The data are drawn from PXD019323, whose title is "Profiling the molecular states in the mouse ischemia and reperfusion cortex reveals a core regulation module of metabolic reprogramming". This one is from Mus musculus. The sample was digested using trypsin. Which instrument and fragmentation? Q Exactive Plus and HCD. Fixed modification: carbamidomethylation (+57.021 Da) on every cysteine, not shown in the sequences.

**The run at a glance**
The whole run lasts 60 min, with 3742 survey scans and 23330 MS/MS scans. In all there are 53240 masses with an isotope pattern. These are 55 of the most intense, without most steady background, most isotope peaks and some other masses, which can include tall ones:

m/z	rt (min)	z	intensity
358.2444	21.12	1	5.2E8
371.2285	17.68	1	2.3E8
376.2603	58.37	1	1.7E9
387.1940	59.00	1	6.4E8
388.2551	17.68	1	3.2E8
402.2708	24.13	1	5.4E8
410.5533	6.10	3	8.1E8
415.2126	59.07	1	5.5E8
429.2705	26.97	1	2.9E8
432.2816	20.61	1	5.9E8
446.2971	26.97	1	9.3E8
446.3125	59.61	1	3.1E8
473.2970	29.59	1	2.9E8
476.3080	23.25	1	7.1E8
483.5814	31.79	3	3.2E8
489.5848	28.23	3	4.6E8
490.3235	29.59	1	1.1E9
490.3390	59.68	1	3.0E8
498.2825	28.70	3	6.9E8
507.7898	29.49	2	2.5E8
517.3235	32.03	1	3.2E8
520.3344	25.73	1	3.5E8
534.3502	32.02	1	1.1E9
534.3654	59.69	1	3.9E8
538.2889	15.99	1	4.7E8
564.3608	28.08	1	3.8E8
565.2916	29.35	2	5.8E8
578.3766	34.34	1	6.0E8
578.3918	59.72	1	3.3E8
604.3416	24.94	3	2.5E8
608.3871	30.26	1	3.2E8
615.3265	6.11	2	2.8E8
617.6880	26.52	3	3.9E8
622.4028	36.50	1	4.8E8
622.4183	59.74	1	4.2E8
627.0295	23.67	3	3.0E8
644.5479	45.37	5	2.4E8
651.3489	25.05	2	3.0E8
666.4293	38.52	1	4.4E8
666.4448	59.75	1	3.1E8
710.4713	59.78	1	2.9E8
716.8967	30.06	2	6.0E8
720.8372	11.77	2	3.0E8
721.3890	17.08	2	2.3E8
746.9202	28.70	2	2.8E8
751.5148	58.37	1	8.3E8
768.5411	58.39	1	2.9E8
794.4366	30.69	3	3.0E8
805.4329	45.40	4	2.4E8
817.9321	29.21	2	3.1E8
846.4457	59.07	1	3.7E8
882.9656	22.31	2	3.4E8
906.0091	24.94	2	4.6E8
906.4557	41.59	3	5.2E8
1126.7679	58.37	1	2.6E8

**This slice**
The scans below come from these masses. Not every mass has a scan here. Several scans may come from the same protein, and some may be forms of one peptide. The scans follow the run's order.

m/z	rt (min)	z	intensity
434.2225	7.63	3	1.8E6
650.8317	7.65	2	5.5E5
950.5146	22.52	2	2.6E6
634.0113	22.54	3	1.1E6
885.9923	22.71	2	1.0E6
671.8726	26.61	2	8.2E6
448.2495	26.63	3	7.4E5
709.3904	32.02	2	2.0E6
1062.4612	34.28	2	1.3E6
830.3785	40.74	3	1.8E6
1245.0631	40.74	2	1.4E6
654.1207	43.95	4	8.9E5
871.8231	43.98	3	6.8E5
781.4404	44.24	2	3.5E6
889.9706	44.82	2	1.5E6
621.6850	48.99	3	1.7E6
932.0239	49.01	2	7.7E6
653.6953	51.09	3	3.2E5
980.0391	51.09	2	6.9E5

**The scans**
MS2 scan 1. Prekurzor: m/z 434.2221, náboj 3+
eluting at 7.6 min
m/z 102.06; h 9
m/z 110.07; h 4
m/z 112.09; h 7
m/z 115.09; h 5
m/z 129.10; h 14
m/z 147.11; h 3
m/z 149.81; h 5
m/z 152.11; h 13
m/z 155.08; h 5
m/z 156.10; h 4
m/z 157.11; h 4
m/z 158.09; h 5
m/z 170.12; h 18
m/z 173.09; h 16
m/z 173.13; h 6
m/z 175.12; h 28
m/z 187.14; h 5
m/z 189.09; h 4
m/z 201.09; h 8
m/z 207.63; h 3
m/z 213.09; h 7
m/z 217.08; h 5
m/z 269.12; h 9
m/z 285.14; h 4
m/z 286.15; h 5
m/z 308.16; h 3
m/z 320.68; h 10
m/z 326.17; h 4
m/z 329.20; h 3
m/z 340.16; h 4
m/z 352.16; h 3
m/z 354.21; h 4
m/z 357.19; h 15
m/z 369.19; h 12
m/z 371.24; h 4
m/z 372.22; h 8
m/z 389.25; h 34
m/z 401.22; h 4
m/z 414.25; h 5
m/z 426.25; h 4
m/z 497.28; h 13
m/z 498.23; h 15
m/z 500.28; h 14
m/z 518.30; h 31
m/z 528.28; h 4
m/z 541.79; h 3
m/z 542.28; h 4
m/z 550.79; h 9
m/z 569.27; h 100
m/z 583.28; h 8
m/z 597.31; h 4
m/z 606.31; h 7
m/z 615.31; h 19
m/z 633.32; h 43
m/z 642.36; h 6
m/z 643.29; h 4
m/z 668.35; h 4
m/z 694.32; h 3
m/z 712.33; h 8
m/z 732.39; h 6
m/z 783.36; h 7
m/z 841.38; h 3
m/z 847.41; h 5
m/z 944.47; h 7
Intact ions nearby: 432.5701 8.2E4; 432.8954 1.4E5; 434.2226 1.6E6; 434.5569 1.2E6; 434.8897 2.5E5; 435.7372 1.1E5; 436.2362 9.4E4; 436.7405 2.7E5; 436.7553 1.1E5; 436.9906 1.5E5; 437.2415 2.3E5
Fragment matches: y1 175.12, y2 389.25, y3 518.30, y4 633.32, y5 732.39, y6 847.41, y7 944.47, y8++ 550.79, y9++ 615.31, b2 201.09, b3 357.19, b5 569.27, b5++ 285.14, b7 783.36, y1-H2O 157.11, y1-NH3 158.09, y2-H2O 371.24, y2-NH3 372.22, y3-H2O 500.28, y4-H2O++ 308.16, y8-H2O++ 541.79, y8-NH3++ 542.28, y9-H2O++ 606.31, b3-NH3 340.16, a2 173.09, a3 329.20, internal PD 213.09, internal ER 286.15, internal RPD 369.19, imm(E) 102.06, imm(R-NH3) 112.09
Best hit: AERPDVDEK[hydroxyisobutyryl]R (prob. 90%)
Source protein: Cytoplasmic dynein 1 heavy chain 1 (Dync1h1, Q9JHU4)

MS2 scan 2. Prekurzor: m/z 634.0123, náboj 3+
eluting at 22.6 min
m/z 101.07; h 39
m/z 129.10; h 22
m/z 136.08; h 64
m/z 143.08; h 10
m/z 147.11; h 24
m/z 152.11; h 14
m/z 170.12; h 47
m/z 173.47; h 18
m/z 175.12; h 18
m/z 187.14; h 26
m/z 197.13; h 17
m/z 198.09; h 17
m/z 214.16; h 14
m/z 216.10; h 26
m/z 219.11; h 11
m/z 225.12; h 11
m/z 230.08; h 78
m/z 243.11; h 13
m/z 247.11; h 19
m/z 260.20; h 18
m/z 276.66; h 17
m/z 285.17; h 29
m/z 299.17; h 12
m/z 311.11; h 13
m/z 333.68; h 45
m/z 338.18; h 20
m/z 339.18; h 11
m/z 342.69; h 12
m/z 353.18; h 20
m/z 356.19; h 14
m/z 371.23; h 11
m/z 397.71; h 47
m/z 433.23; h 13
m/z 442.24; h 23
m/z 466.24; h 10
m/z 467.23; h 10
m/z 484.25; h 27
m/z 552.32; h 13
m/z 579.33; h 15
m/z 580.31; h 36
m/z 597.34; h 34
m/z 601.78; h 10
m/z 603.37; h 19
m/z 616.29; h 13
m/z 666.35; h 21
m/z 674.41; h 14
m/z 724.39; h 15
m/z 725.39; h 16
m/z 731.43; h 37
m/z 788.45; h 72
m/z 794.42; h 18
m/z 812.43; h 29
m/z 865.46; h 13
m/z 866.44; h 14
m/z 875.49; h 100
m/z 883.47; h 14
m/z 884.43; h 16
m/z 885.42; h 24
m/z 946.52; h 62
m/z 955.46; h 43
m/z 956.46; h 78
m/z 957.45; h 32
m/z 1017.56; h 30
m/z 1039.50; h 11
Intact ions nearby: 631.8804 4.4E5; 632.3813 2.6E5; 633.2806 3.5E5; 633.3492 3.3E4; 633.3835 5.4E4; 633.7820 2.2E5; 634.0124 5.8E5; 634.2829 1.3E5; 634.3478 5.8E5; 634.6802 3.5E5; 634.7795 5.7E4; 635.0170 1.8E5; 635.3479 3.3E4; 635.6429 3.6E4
Fragment matches: y1 147.11, y2 260.20, y4 603.37, y5 674.41, y6 731.43, y7 788.45, y8 875.49, y9 946.52, y10 1017.56, b4 484.25, b5 597.34, b7 812.43, b8 883.47, y1-H2O 129.10, y3-H2O 371.23, b2-NH3 225.12, b3-NH3 353.18, b4-H2O 466.24, b4-NH3 467.23, b5-H2O 579.33, b5-NH3 580.31, b6-H2O 666.35, b7-H2O 794.42, b8-H2O 865.46, b8-NH3 866.44, a1 101.07, a2 214.16, internal AA 143.08, internal SQ-H2O 198.09, internal SQ 216.10, internal QN 243.11, internal LQN 356.19
Best hit: QLQNISQAAASGGAK[hydroxyisobutyryl]ELK (prob. 90%)
Source protein: Cytoplasmic dynein 1 heavy chain 1 (Dync1h1, Q9JHU4)

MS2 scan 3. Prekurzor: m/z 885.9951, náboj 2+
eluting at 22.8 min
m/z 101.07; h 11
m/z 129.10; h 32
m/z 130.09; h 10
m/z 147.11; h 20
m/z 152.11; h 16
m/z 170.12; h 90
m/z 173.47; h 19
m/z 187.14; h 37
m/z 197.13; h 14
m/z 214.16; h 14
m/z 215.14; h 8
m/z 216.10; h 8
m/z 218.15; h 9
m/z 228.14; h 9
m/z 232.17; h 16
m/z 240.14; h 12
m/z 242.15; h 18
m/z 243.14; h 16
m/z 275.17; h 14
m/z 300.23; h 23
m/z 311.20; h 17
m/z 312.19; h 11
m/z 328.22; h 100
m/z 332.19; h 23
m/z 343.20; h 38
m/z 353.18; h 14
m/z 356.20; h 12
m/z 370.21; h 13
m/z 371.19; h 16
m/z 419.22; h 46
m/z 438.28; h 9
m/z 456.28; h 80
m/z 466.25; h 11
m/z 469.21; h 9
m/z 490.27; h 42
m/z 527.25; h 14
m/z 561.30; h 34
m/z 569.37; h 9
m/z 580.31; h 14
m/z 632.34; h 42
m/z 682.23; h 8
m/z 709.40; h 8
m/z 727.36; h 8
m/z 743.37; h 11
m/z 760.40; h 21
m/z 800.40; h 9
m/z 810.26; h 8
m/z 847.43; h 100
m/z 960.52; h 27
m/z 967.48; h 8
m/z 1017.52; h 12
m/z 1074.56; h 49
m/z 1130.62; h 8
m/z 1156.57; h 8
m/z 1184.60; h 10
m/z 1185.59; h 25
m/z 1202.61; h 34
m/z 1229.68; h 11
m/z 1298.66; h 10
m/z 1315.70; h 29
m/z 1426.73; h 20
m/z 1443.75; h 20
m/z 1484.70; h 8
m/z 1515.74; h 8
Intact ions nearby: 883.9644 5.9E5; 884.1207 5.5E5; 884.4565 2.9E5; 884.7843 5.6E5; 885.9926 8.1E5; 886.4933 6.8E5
Fragment matches: y1 147.11, y2 218.15, y3 275.17, y4 332.19, y5 419.22, y6 490.27, y7 561.30, y8 632.34, y9 760.40, y10 847.43, y11 960.52, y12 1074.56, y13 1202.61, y14 1315.70, y15 1443.75, b2 328.22, b3 456.28, b4 569.37, y1-H2O 129.10, y1-NH3 130.09, y9-NH3 743.37, y13-H2O 1184.60, y13-NH3 1185.59, y14-NH3 1298.66, y15-NH3 1426.73, b2-NH3 311.20, b3-H2O 438.28, a2 300.23, internal QL-CO 214.16, internal SQ 216.10, internal NI 228.14, internal QL 242.15, internal K[hydroxyisobutyryl]Q 343.20, internal LQN 356.20, internal QLQ 370.21, imm(Q) 101.07
Best hit: IK[hydroxyisobutyryl]QLQNISQAAASGGAK (prob. 90%)
Source protein: Cytoplasmic dynein 1 heavy chain 1 (Dync1h1, Q9JHU4)

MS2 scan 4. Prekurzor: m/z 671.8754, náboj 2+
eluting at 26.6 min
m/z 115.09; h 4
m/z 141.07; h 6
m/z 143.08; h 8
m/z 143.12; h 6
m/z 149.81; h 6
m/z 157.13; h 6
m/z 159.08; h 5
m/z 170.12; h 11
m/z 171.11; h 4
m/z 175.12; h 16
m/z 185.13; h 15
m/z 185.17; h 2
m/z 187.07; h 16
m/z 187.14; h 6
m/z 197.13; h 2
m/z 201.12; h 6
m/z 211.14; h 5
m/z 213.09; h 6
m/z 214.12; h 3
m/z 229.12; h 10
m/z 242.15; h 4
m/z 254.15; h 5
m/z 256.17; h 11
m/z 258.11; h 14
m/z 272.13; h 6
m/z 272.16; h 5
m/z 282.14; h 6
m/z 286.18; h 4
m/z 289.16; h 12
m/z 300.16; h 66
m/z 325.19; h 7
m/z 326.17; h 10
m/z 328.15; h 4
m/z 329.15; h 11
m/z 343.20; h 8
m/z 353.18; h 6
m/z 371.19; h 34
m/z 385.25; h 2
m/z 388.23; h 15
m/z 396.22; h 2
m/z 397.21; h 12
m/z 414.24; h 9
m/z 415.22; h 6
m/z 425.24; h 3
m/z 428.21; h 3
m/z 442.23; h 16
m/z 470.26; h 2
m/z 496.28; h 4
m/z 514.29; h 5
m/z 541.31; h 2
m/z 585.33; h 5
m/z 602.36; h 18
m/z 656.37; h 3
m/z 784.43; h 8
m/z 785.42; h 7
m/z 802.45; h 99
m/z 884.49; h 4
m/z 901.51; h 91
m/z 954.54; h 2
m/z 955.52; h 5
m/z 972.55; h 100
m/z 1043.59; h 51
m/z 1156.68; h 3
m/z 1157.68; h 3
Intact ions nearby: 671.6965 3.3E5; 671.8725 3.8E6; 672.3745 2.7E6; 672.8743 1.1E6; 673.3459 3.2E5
Fragment matches: y1 175.12, y2 289.16, y3 388.23, y4 602.36, y6 802.45, y7 901.51, y8 972.55, y9 1043.59, y10 1156.68, b2 187.07, b3 300.16, b4 371.19, b5 442.23, b6 541.31, y2-NH3 272.13, y5-NH3 656.37, y6-H2O 784.43, y6-NH3 785.42, y7-NH3 884.49, y8-H2O 954.54, b3-H2O 282.14, b4-H2O 353.18, a2 159.08, a3 272.16, a4 343.20, a5 414.24, internal AA-CO 115.09, internal AA 143.08, internal AV-CO 143.12, internal LA-CO 157.13, internal AV 171.11, internal LA 185.13, internal DL-CO 201.12, internal VN 214.12, internal DL 229.12, internal AAV 242.15, internal LAA 256.17, internal AK[hydroxyisobutyryl] 286.18, internal AK[hydroxyisobutyryl]V 385.25, internal EAK[hydroxyisobutyryl]-H2O 397.21, internal EAK[hydroxyisobutyryl] 415.22, internal VEAK[hydroxyisobutyryl] 514.29, y10 iso1 1157.68
Best hit: ADLAAVEAK[hydroxyisobutyryl]VNR (prob. 90%)
Source protein: Cytoplasmic dynein 1 heavy chain 1 (Dync1h1, Q9JHU4)

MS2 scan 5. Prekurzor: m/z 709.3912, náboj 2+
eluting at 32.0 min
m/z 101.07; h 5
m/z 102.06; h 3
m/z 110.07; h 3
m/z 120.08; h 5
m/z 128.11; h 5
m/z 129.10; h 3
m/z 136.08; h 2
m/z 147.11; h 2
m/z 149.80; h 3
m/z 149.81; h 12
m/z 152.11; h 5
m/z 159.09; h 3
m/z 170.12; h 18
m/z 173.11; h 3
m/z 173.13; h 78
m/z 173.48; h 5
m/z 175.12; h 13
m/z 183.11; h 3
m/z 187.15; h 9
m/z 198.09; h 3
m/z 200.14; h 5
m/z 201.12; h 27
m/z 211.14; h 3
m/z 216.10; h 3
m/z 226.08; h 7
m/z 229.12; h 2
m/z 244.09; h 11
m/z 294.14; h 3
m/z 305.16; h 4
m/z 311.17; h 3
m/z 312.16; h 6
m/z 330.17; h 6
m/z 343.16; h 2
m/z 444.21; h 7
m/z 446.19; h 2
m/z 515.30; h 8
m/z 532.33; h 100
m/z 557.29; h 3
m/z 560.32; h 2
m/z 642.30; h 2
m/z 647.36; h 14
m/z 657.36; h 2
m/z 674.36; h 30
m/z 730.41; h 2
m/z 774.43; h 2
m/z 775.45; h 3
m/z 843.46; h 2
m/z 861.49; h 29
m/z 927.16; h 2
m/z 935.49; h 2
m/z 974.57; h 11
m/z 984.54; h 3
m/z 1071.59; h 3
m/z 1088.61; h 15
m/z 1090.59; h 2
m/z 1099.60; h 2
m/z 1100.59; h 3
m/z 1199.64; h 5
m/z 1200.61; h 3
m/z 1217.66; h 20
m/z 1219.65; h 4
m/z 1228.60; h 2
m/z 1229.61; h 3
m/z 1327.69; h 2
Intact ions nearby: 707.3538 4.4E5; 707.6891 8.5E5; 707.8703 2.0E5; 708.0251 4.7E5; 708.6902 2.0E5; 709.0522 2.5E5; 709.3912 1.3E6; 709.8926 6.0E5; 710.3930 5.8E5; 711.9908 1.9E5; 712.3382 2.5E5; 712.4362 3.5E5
Fragment matches: y1 175.12, y4 532.33, y5 647.36, y6 861.49, y7 974.57, y8 1088.61, y9 1217.66, b2 201.12, b3 330.17, b4 444.21, b5 557.29, y2-NH3 305.16, y4-NH3 515.30, y8-NH3 1071.59, b2-H2O 183.11, b3-H2O 312.16, a2 173.13, internal PL 211.14, internal EN-CO 216.10, internal EN-H2O 226.08, internal VE 229.12, internal EN 244.09, internal VEN 343.16, imm(E) 102.06, imm(F) 120.08
Best hit: TVENIK[hydroxyisobutyryl]DPLFR (prob. 90%)
Source protein: Cytoplasmic dynein 1 heavy chain 1 (Dync1h1, Q9JHU4)

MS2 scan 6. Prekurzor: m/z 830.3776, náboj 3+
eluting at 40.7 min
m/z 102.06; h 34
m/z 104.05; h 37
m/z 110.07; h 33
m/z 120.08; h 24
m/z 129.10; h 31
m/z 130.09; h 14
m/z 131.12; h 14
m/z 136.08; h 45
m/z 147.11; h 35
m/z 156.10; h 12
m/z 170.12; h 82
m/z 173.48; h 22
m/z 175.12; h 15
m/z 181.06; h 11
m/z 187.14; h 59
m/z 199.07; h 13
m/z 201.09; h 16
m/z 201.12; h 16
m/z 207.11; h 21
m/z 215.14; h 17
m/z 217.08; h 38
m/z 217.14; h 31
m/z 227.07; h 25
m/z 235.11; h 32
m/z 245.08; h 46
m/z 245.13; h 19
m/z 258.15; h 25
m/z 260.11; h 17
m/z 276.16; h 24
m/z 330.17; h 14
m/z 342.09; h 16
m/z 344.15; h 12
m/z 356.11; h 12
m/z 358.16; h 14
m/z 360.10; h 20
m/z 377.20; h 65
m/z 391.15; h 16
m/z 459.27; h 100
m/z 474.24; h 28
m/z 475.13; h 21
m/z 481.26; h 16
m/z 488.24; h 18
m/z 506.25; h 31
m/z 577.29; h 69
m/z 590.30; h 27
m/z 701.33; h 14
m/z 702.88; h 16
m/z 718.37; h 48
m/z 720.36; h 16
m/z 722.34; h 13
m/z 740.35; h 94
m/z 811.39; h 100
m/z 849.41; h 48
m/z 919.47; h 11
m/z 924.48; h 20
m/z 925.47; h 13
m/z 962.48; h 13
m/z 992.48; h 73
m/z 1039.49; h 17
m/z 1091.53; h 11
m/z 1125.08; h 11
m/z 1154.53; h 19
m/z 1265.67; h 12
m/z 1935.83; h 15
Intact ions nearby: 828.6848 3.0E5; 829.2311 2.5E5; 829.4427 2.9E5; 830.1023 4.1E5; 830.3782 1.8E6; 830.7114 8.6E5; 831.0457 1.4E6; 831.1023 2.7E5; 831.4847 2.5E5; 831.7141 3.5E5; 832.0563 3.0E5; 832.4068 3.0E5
Fragment matches: y1 147.11, y2 276.16, y3 377.20, y4 506.25, y5 577.29, y6 740.35, y7 811.39, y8 924.48, y9 1039.49, y10 1154.53, b2 245.13, b3 459.27, b4 590.30, b5 718.37, b6 849.41, b7 962.48, b8 1091.53, y1-H2O 129.10, y1-NH3 130.09, y2-H2O 258.15, y4-H2O 488.24, y6-H2O 722.34, b5-NH3 701.33, a2 217.14, internal AE 201.09, internal AY-CO 207.11, internal ED-CO 217.08, internal ED-H2O 227.07, internal AY 235.11, internal ED 245.08, internal MQ 260.11, internal DED-H2O 342.09, internal DDL 344.15, internal LED 358.16, internal DED 360.10, internal MQM 391.15, internal K[hydroxyisobutyryl]MQ 474.24, internal DEDD 475.13, imm(E) 102.06, imm(M) 104.05, imm(Y) 136.08
Best hit: MLK[hydroxyisobutyryl]MQMLEDEDDLAYAETEK (prob. 90%)
Source protein: Cytoplasmic dynein 1 heavy chain 1 (Dync1h1, Q9JHU4)

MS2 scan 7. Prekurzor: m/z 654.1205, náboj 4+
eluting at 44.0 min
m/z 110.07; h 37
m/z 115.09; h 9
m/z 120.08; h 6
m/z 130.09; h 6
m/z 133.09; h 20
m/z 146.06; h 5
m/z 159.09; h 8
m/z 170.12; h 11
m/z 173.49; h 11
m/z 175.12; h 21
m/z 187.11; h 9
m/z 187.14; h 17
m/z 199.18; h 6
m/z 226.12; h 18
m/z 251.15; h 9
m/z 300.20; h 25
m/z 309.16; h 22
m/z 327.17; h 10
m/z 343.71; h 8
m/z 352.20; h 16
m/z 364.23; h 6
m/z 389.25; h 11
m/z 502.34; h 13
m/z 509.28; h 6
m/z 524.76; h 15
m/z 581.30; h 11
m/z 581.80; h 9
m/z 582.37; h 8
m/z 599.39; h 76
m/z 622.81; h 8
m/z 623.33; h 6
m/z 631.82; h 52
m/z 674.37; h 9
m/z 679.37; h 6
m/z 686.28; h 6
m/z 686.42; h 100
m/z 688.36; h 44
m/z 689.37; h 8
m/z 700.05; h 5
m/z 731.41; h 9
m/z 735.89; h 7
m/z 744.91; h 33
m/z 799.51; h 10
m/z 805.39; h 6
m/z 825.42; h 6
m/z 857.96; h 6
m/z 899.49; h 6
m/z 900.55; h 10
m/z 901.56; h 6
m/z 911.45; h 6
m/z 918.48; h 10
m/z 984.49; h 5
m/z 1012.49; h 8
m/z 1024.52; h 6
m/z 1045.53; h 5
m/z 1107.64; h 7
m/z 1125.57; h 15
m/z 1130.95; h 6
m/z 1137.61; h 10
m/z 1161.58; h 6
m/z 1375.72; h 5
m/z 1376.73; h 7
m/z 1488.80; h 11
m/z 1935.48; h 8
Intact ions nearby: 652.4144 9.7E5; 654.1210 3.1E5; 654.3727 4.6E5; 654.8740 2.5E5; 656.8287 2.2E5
Fragment matches: y1 175.12, y2 389.25, y3 502.34, y4 599.39, y4++ 300.20, y5 686.42, y5++ 343.71, y6 799.51, y7 900.55, b3 352.20, b9 1012.49, b10 1125.57, b11++ 631.82, b12 1375.72, b12++ 688.36, b13 1488.80, b13++ 744.91, y4-NH3 582.37, y9-H2O 1107.64, b11-H2O++ 622.81, b12-H2O++ 679.37, b13-H2O++ 735.89, a2 187.14, a9 984.49, internal PQ 226.12, internal LH 251.15, internal PQT-H2O 309.16, internal PQT 327.17, internal LHL 364.23, imm(H) 110.07, imm(W) 159.09, b12 iso1 1376.73
Best hit: TLHTTASNWLHLIPQTLSPLK[hydroxyisobutyryl]R (prob. 90%)
Source protein: Cytoplasmic dynein 1 heavy chain 1 (Dync1h1, Q9JHU4)

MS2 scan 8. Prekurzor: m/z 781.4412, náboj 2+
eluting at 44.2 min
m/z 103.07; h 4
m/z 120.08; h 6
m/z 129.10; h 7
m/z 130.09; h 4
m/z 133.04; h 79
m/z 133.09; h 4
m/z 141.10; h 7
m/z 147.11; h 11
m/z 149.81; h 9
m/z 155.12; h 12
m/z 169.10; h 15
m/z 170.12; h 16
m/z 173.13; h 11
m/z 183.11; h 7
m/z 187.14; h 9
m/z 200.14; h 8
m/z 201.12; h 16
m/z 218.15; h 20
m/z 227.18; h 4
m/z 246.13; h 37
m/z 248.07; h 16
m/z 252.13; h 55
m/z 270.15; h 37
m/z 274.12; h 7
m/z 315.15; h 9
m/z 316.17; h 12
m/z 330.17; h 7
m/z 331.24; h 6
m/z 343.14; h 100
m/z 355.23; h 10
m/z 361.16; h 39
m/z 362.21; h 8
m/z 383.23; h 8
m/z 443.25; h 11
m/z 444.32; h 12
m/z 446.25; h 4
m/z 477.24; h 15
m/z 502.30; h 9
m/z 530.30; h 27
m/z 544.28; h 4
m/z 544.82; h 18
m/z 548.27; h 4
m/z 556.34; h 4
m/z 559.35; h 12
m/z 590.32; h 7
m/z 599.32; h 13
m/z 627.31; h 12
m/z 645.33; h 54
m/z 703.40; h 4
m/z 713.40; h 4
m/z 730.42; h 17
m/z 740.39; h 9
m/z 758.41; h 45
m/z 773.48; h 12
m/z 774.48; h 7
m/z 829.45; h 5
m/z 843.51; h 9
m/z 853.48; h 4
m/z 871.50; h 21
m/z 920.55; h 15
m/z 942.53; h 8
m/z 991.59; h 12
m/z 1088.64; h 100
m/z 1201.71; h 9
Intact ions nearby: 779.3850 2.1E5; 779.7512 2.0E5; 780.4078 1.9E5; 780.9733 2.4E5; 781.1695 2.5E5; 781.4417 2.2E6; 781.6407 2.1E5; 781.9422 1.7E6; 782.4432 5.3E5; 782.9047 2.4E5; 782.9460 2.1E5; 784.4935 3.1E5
Fragment matches: y1 147.11, y2 218.15, y3 331.24, y4 444.32, y5 559.35, y6 773.48, y7 920.55, y8 991.59, y9 1088.64, y9++ 544.82, y10 1201.71, b2 201.12, b3 361.16, y1-H2O 129.10, y1-NH3 130.09, y2-H2O 200.14, b2-H2O 183.11, b3-H2O 343.14, a2 173.13, internal PAF 316.17, internal K[hydroxyisobutyryl]DL 443.25, internal FK[hydroxyisobutyryl]D 477.24, internal PAFK[hydroxyisobutyryl] 530.30, internal AFK[hydroxyisobutyryl]D 548.27, internal K[hydroxyisobutyryl]DLI 556.34, internal FK[hydroxyisobutyryl]DL 590.32, internal PAFK[hydroxyisobutyryl]D 645.33, internal PAFK[hydroxyisobutyryl]DL 758.41, imm(F) 120.08, imm(C(cam)) 133.04
Best hit: LSCLPAFK[hydroxyisobutyryl]DLIAK (prob. 90%)
Source protein: Cytoplasmic dynein 1 heavy chain 1 (Dync1h1, Q9JHU4)

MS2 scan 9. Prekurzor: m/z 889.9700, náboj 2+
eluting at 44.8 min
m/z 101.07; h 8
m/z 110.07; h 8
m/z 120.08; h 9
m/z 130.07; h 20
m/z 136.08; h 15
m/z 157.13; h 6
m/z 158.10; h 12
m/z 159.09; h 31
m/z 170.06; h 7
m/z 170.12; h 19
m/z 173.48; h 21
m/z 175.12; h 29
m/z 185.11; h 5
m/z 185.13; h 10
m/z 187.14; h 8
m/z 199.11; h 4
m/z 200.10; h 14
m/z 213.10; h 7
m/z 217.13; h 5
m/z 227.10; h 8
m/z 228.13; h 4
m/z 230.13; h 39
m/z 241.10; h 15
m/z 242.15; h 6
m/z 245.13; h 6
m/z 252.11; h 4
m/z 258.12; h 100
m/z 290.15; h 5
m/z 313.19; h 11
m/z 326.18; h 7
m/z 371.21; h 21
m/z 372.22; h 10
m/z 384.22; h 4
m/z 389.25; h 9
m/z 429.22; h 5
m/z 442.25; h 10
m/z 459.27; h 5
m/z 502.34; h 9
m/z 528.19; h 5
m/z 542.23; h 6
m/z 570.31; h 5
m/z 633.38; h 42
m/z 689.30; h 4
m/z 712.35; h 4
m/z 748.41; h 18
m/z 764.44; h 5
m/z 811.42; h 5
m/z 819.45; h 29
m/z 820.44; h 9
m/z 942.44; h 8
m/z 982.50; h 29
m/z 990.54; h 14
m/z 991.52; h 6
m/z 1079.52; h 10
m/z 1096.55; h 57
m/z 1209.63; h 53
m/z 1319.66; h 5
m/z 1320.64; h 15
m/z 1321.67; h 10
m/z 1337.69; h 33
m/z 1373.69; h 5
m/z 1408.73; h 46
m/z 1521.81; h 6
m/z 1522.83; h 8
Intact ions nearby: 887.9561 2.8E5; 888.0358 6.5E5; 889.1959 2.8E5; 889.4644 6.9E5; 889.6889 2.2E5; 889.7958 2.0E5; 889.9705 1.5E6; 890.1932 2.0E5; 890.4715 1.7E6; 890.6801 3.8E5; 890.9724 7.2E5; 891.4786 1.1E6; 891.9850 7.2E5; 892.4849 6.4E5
Fragment matches: y1 175.12, y2 389.25, y3 502.34, y4 633.38, y5 748.41, y6 819.45, y7 982.50, y8 1096.55, y9 1209.63, y10 1337.69, y11 1408.73, y12 1521.81, b2 258.12, b3 371.21, b4 442.25, b5 570.31, y2-NH3 372.22, y8-NH3 1079.52, a2 230.13, internal AI-CO 157.13, internal AI 185.13, internal AQ 200.10, internal LN 228.13, internal QL 242.15, internal IAQ 313.19, internal AIAQ 384.22, internal MLK[hydroxyisobutyryl] 459.27, imm(Q) 101.07, imm(Y) 136.08, imm(W) 159.09
Best hit: WAIAQLNYADMLK[hydroxyisobutyryl]R (prob. 90%)
Source protein: Cytoplasmic dynein 1 heavy chain 1 (Dync1h1, Q9JHU4)

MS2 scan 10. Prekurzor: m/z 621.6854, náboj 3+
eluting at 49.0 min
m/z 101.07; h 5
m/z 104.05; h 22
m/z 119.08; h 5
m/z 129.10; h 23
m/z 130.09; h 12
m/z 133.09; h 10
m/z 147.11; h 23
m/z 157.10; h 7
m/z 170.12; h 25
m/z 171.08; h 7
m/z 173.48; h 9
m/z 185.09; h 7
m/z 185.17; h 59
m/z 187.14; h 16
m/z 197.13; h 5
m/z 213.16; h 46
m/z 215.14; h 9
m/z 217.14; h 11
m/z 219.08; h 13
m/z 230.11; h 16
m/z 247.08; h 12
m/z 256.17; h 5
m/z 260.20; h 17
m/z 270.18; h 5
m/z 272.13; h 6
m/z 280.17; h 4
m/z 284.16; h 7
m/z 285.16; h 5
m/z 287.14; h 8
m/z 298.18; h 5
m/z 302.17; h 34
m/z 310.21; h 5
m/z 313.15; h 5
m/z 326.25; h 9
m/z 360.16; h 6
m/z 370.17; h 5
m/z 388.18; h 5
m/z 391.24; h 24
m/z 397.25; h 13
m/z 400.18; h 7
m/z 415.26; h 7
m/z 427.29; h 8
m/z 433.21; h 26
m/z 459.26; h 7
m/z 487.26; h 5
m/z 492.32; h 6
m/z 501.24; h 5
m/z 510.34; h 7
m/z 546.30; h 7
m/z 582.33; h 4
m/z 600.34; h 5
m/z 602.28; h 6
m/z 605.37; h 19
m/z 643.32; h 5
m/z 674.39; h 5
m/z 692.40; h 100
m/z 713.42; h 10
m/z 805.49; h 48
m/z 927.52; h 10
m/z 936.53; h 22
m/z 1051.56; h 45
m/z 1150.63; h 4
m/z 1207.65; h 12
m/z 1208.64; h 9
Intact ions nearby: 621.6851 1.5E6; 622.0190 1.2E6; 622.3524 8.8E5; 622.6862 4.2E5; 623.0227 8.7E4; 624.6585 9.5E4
Fragment matches: y1 147.11, y2 260.20, y3 391.24, y4 605.37, y5 692.40, y6 805.49, y7 936.53, y8 1051.56, y9 1150.63, y10 1207.65, b2 213.16, b3 326.25, b4 427.29, b7 713.42, b9 927.52, y1-H2O 129.10, y1-NH3 130.09, y5-H2O 674.39, a2 185.17, internal GV 157.10, internal LT-CO 187.14, internal LT-H2O 197.13, internal LT 215.14, internal DM-CO 219.08, internal TQ 230.11, internal DM 247.08, internal GVD 272.13, internal SK[hydroxyisobutyryl]-H2O 284.16, internal QGV 285.16, internal TQG 287.14, internal SK[hydroxyisobutyryl] 302.17, internal DMI 360.16, internal TTQG 388.18, internal ISK[hydroxyisobutyryl]-H2O 397.25, internal QGVD 400.18, internal ISK[hydroxyisobutyryl] 415.26, internal SK[hydroxyisobutyryl]M 433.21, internal K[hydroxyisobutyryl]ML 459.26, internal MISK[hydroxyisobutyryl] 546.30, imm(Q) 101.07, imm(M) 104.05
Best hit: VLLTTQGVDMISK[hydroxyisobutyryl]MLK (prob. 90%)
Source protein: Cytoplasmic dynein 1 heavy chain 1 (Dync1h1, Q9JHU4)

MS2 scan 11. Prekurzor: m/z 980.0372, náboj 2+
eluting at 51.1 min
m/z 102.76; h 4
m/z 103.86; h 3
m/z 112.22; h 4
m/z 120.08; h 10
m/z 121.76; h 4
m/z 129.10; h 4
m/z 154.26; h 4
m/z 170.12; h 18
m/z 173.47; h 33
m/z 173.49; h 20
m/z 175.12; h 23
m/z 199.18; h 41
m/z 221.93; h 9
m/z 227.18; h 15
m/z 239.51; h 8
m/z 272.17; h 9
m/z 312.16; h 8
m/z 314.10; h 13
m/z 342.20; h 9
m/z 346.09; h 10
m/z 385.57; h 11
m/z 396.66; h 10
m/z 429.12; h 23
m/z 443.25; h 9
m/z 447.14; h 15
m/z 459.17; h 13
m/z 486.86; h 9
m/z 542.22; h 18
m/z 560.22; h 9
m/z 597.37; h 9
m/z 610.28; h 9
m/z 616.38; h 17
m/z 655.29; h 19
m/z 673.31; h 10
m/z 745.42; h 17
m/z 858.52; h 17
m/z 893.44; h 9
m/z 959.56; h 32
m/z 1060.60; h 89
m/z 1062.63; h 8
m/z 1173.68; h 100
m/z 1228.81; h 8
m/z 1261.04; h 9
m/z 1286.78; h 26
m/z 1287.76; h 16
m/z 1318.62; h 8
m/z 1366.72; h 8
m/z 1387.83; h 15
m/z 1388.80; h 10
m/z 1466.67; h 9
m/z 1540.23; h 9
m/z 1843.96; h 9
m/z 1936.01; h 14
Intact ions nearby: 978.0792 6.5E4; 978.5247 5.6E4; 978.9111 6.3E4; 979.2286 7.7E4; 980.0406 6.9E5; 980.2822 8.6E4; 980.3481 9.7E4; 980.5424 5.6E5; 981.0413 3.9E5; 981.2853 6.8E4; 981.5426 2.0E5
Fragment matches: y1 175.12, y4 616.38, y5 745.42, y7 959.56, y8 1060.60, y9 1173.68, y10 1286.78, y11 1387.83, b2 227.18, b3 342.20, b6 673.31, b6-H2O 655.29, a2 199.18, internal DDD 346.09, internal DTII 443.25, internal LDDD 459.17
Best hit: ILDDDTIITTLENLK[hydroxyisobutyryl]R (prob. 90%)
Source protein: Cytoplasmic dynein 1 heavy chain 1 (Dync1h1, Q9JHU4)

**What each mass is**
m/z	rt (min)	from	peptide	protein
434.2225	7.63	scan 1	AERPDVDEK[hydroxyisobutyryl]R	Dync1h1
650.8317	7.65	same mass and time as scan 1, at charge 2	AERPDVDEK[hydroxyisobutyryl]R	Dync1h1
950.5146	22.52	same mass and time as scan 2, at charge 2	QLQNISQAAASGGAK[hydroxyisobutyryl]ELK	Dync1h1
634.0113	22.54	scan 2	QLQNISQAAASGGAK[hydroxyisobutyryl]ELK	Dync1h1
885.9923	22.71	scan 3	IK[hydroxyisobutyryl]QLQNISQAAASGGAK	Dync1h1
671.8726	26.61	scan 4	ADLAAVEAK[hydroxyisobutyryl]VNR	Dync1h1
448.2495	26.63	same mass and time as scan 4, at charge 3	ADLAAVEAK[hydroxyisobutyryl]VNR	Dync1h1
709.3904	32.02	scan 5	TVENIK[hydroxyisobutyryl]DPLFR	Dync1h1
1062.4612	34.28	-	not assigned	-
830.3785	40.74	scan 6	MLK[hydroxyisobutyryl]MQMLEDEDDLAYAETEK	Dync1h1
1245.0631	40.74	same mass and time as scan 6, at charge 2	MLK[hydroxyisobutyryl]MQMLEDEDDLAYAETEK	Dync1h1
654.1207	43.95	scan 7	TLHTTASNWLHLIPQTLSPLK[hydroxyisobutyryl]R	Dync1h1
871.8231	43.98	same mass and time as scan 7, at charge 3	TLHTTASNWLHLIPQTLSPLK[hydroxyisobutyryl]R	Dync1h1
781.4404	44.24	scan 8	LSCLPAFK[hydroxyisobutyryl]DLIAK	Dync1h1
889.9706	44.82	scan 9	WAIAQLNYADMLK[hydroxyisobutyryl]R	Dync1h1
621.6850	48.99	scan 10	VLLTTQGVDMISK[hydroxyisobutyryl]MLK	Dync1h1
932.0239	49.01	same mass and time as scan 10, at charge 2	VLLTTQGVDMISK[hydroxyisobutyryl]MLK	Dync1h1
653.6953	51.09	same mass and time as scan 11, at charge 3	ILDDDTIITTLENLK[hydroxyisobutyryl]R	Dync1h1
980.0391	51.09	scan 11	ILDDDTIITTLENLK[hydroxyisobutyryl]R	Dync1h1

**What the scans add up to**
- Scans 1, 2, 3, 4, 5, 6, 7, 8, 9, 10 and 11: 11 peptides of Cytoplasmic dynein 1 heavy chain 1 (Dync1h1, Q9JHU4). These scans cover residues 3393-3406, 3461-3472, 3717-3726, 3758-3773, 3936-3948, 4328-4360, 4377-4409 and 4484-4503 of its 4644 residues.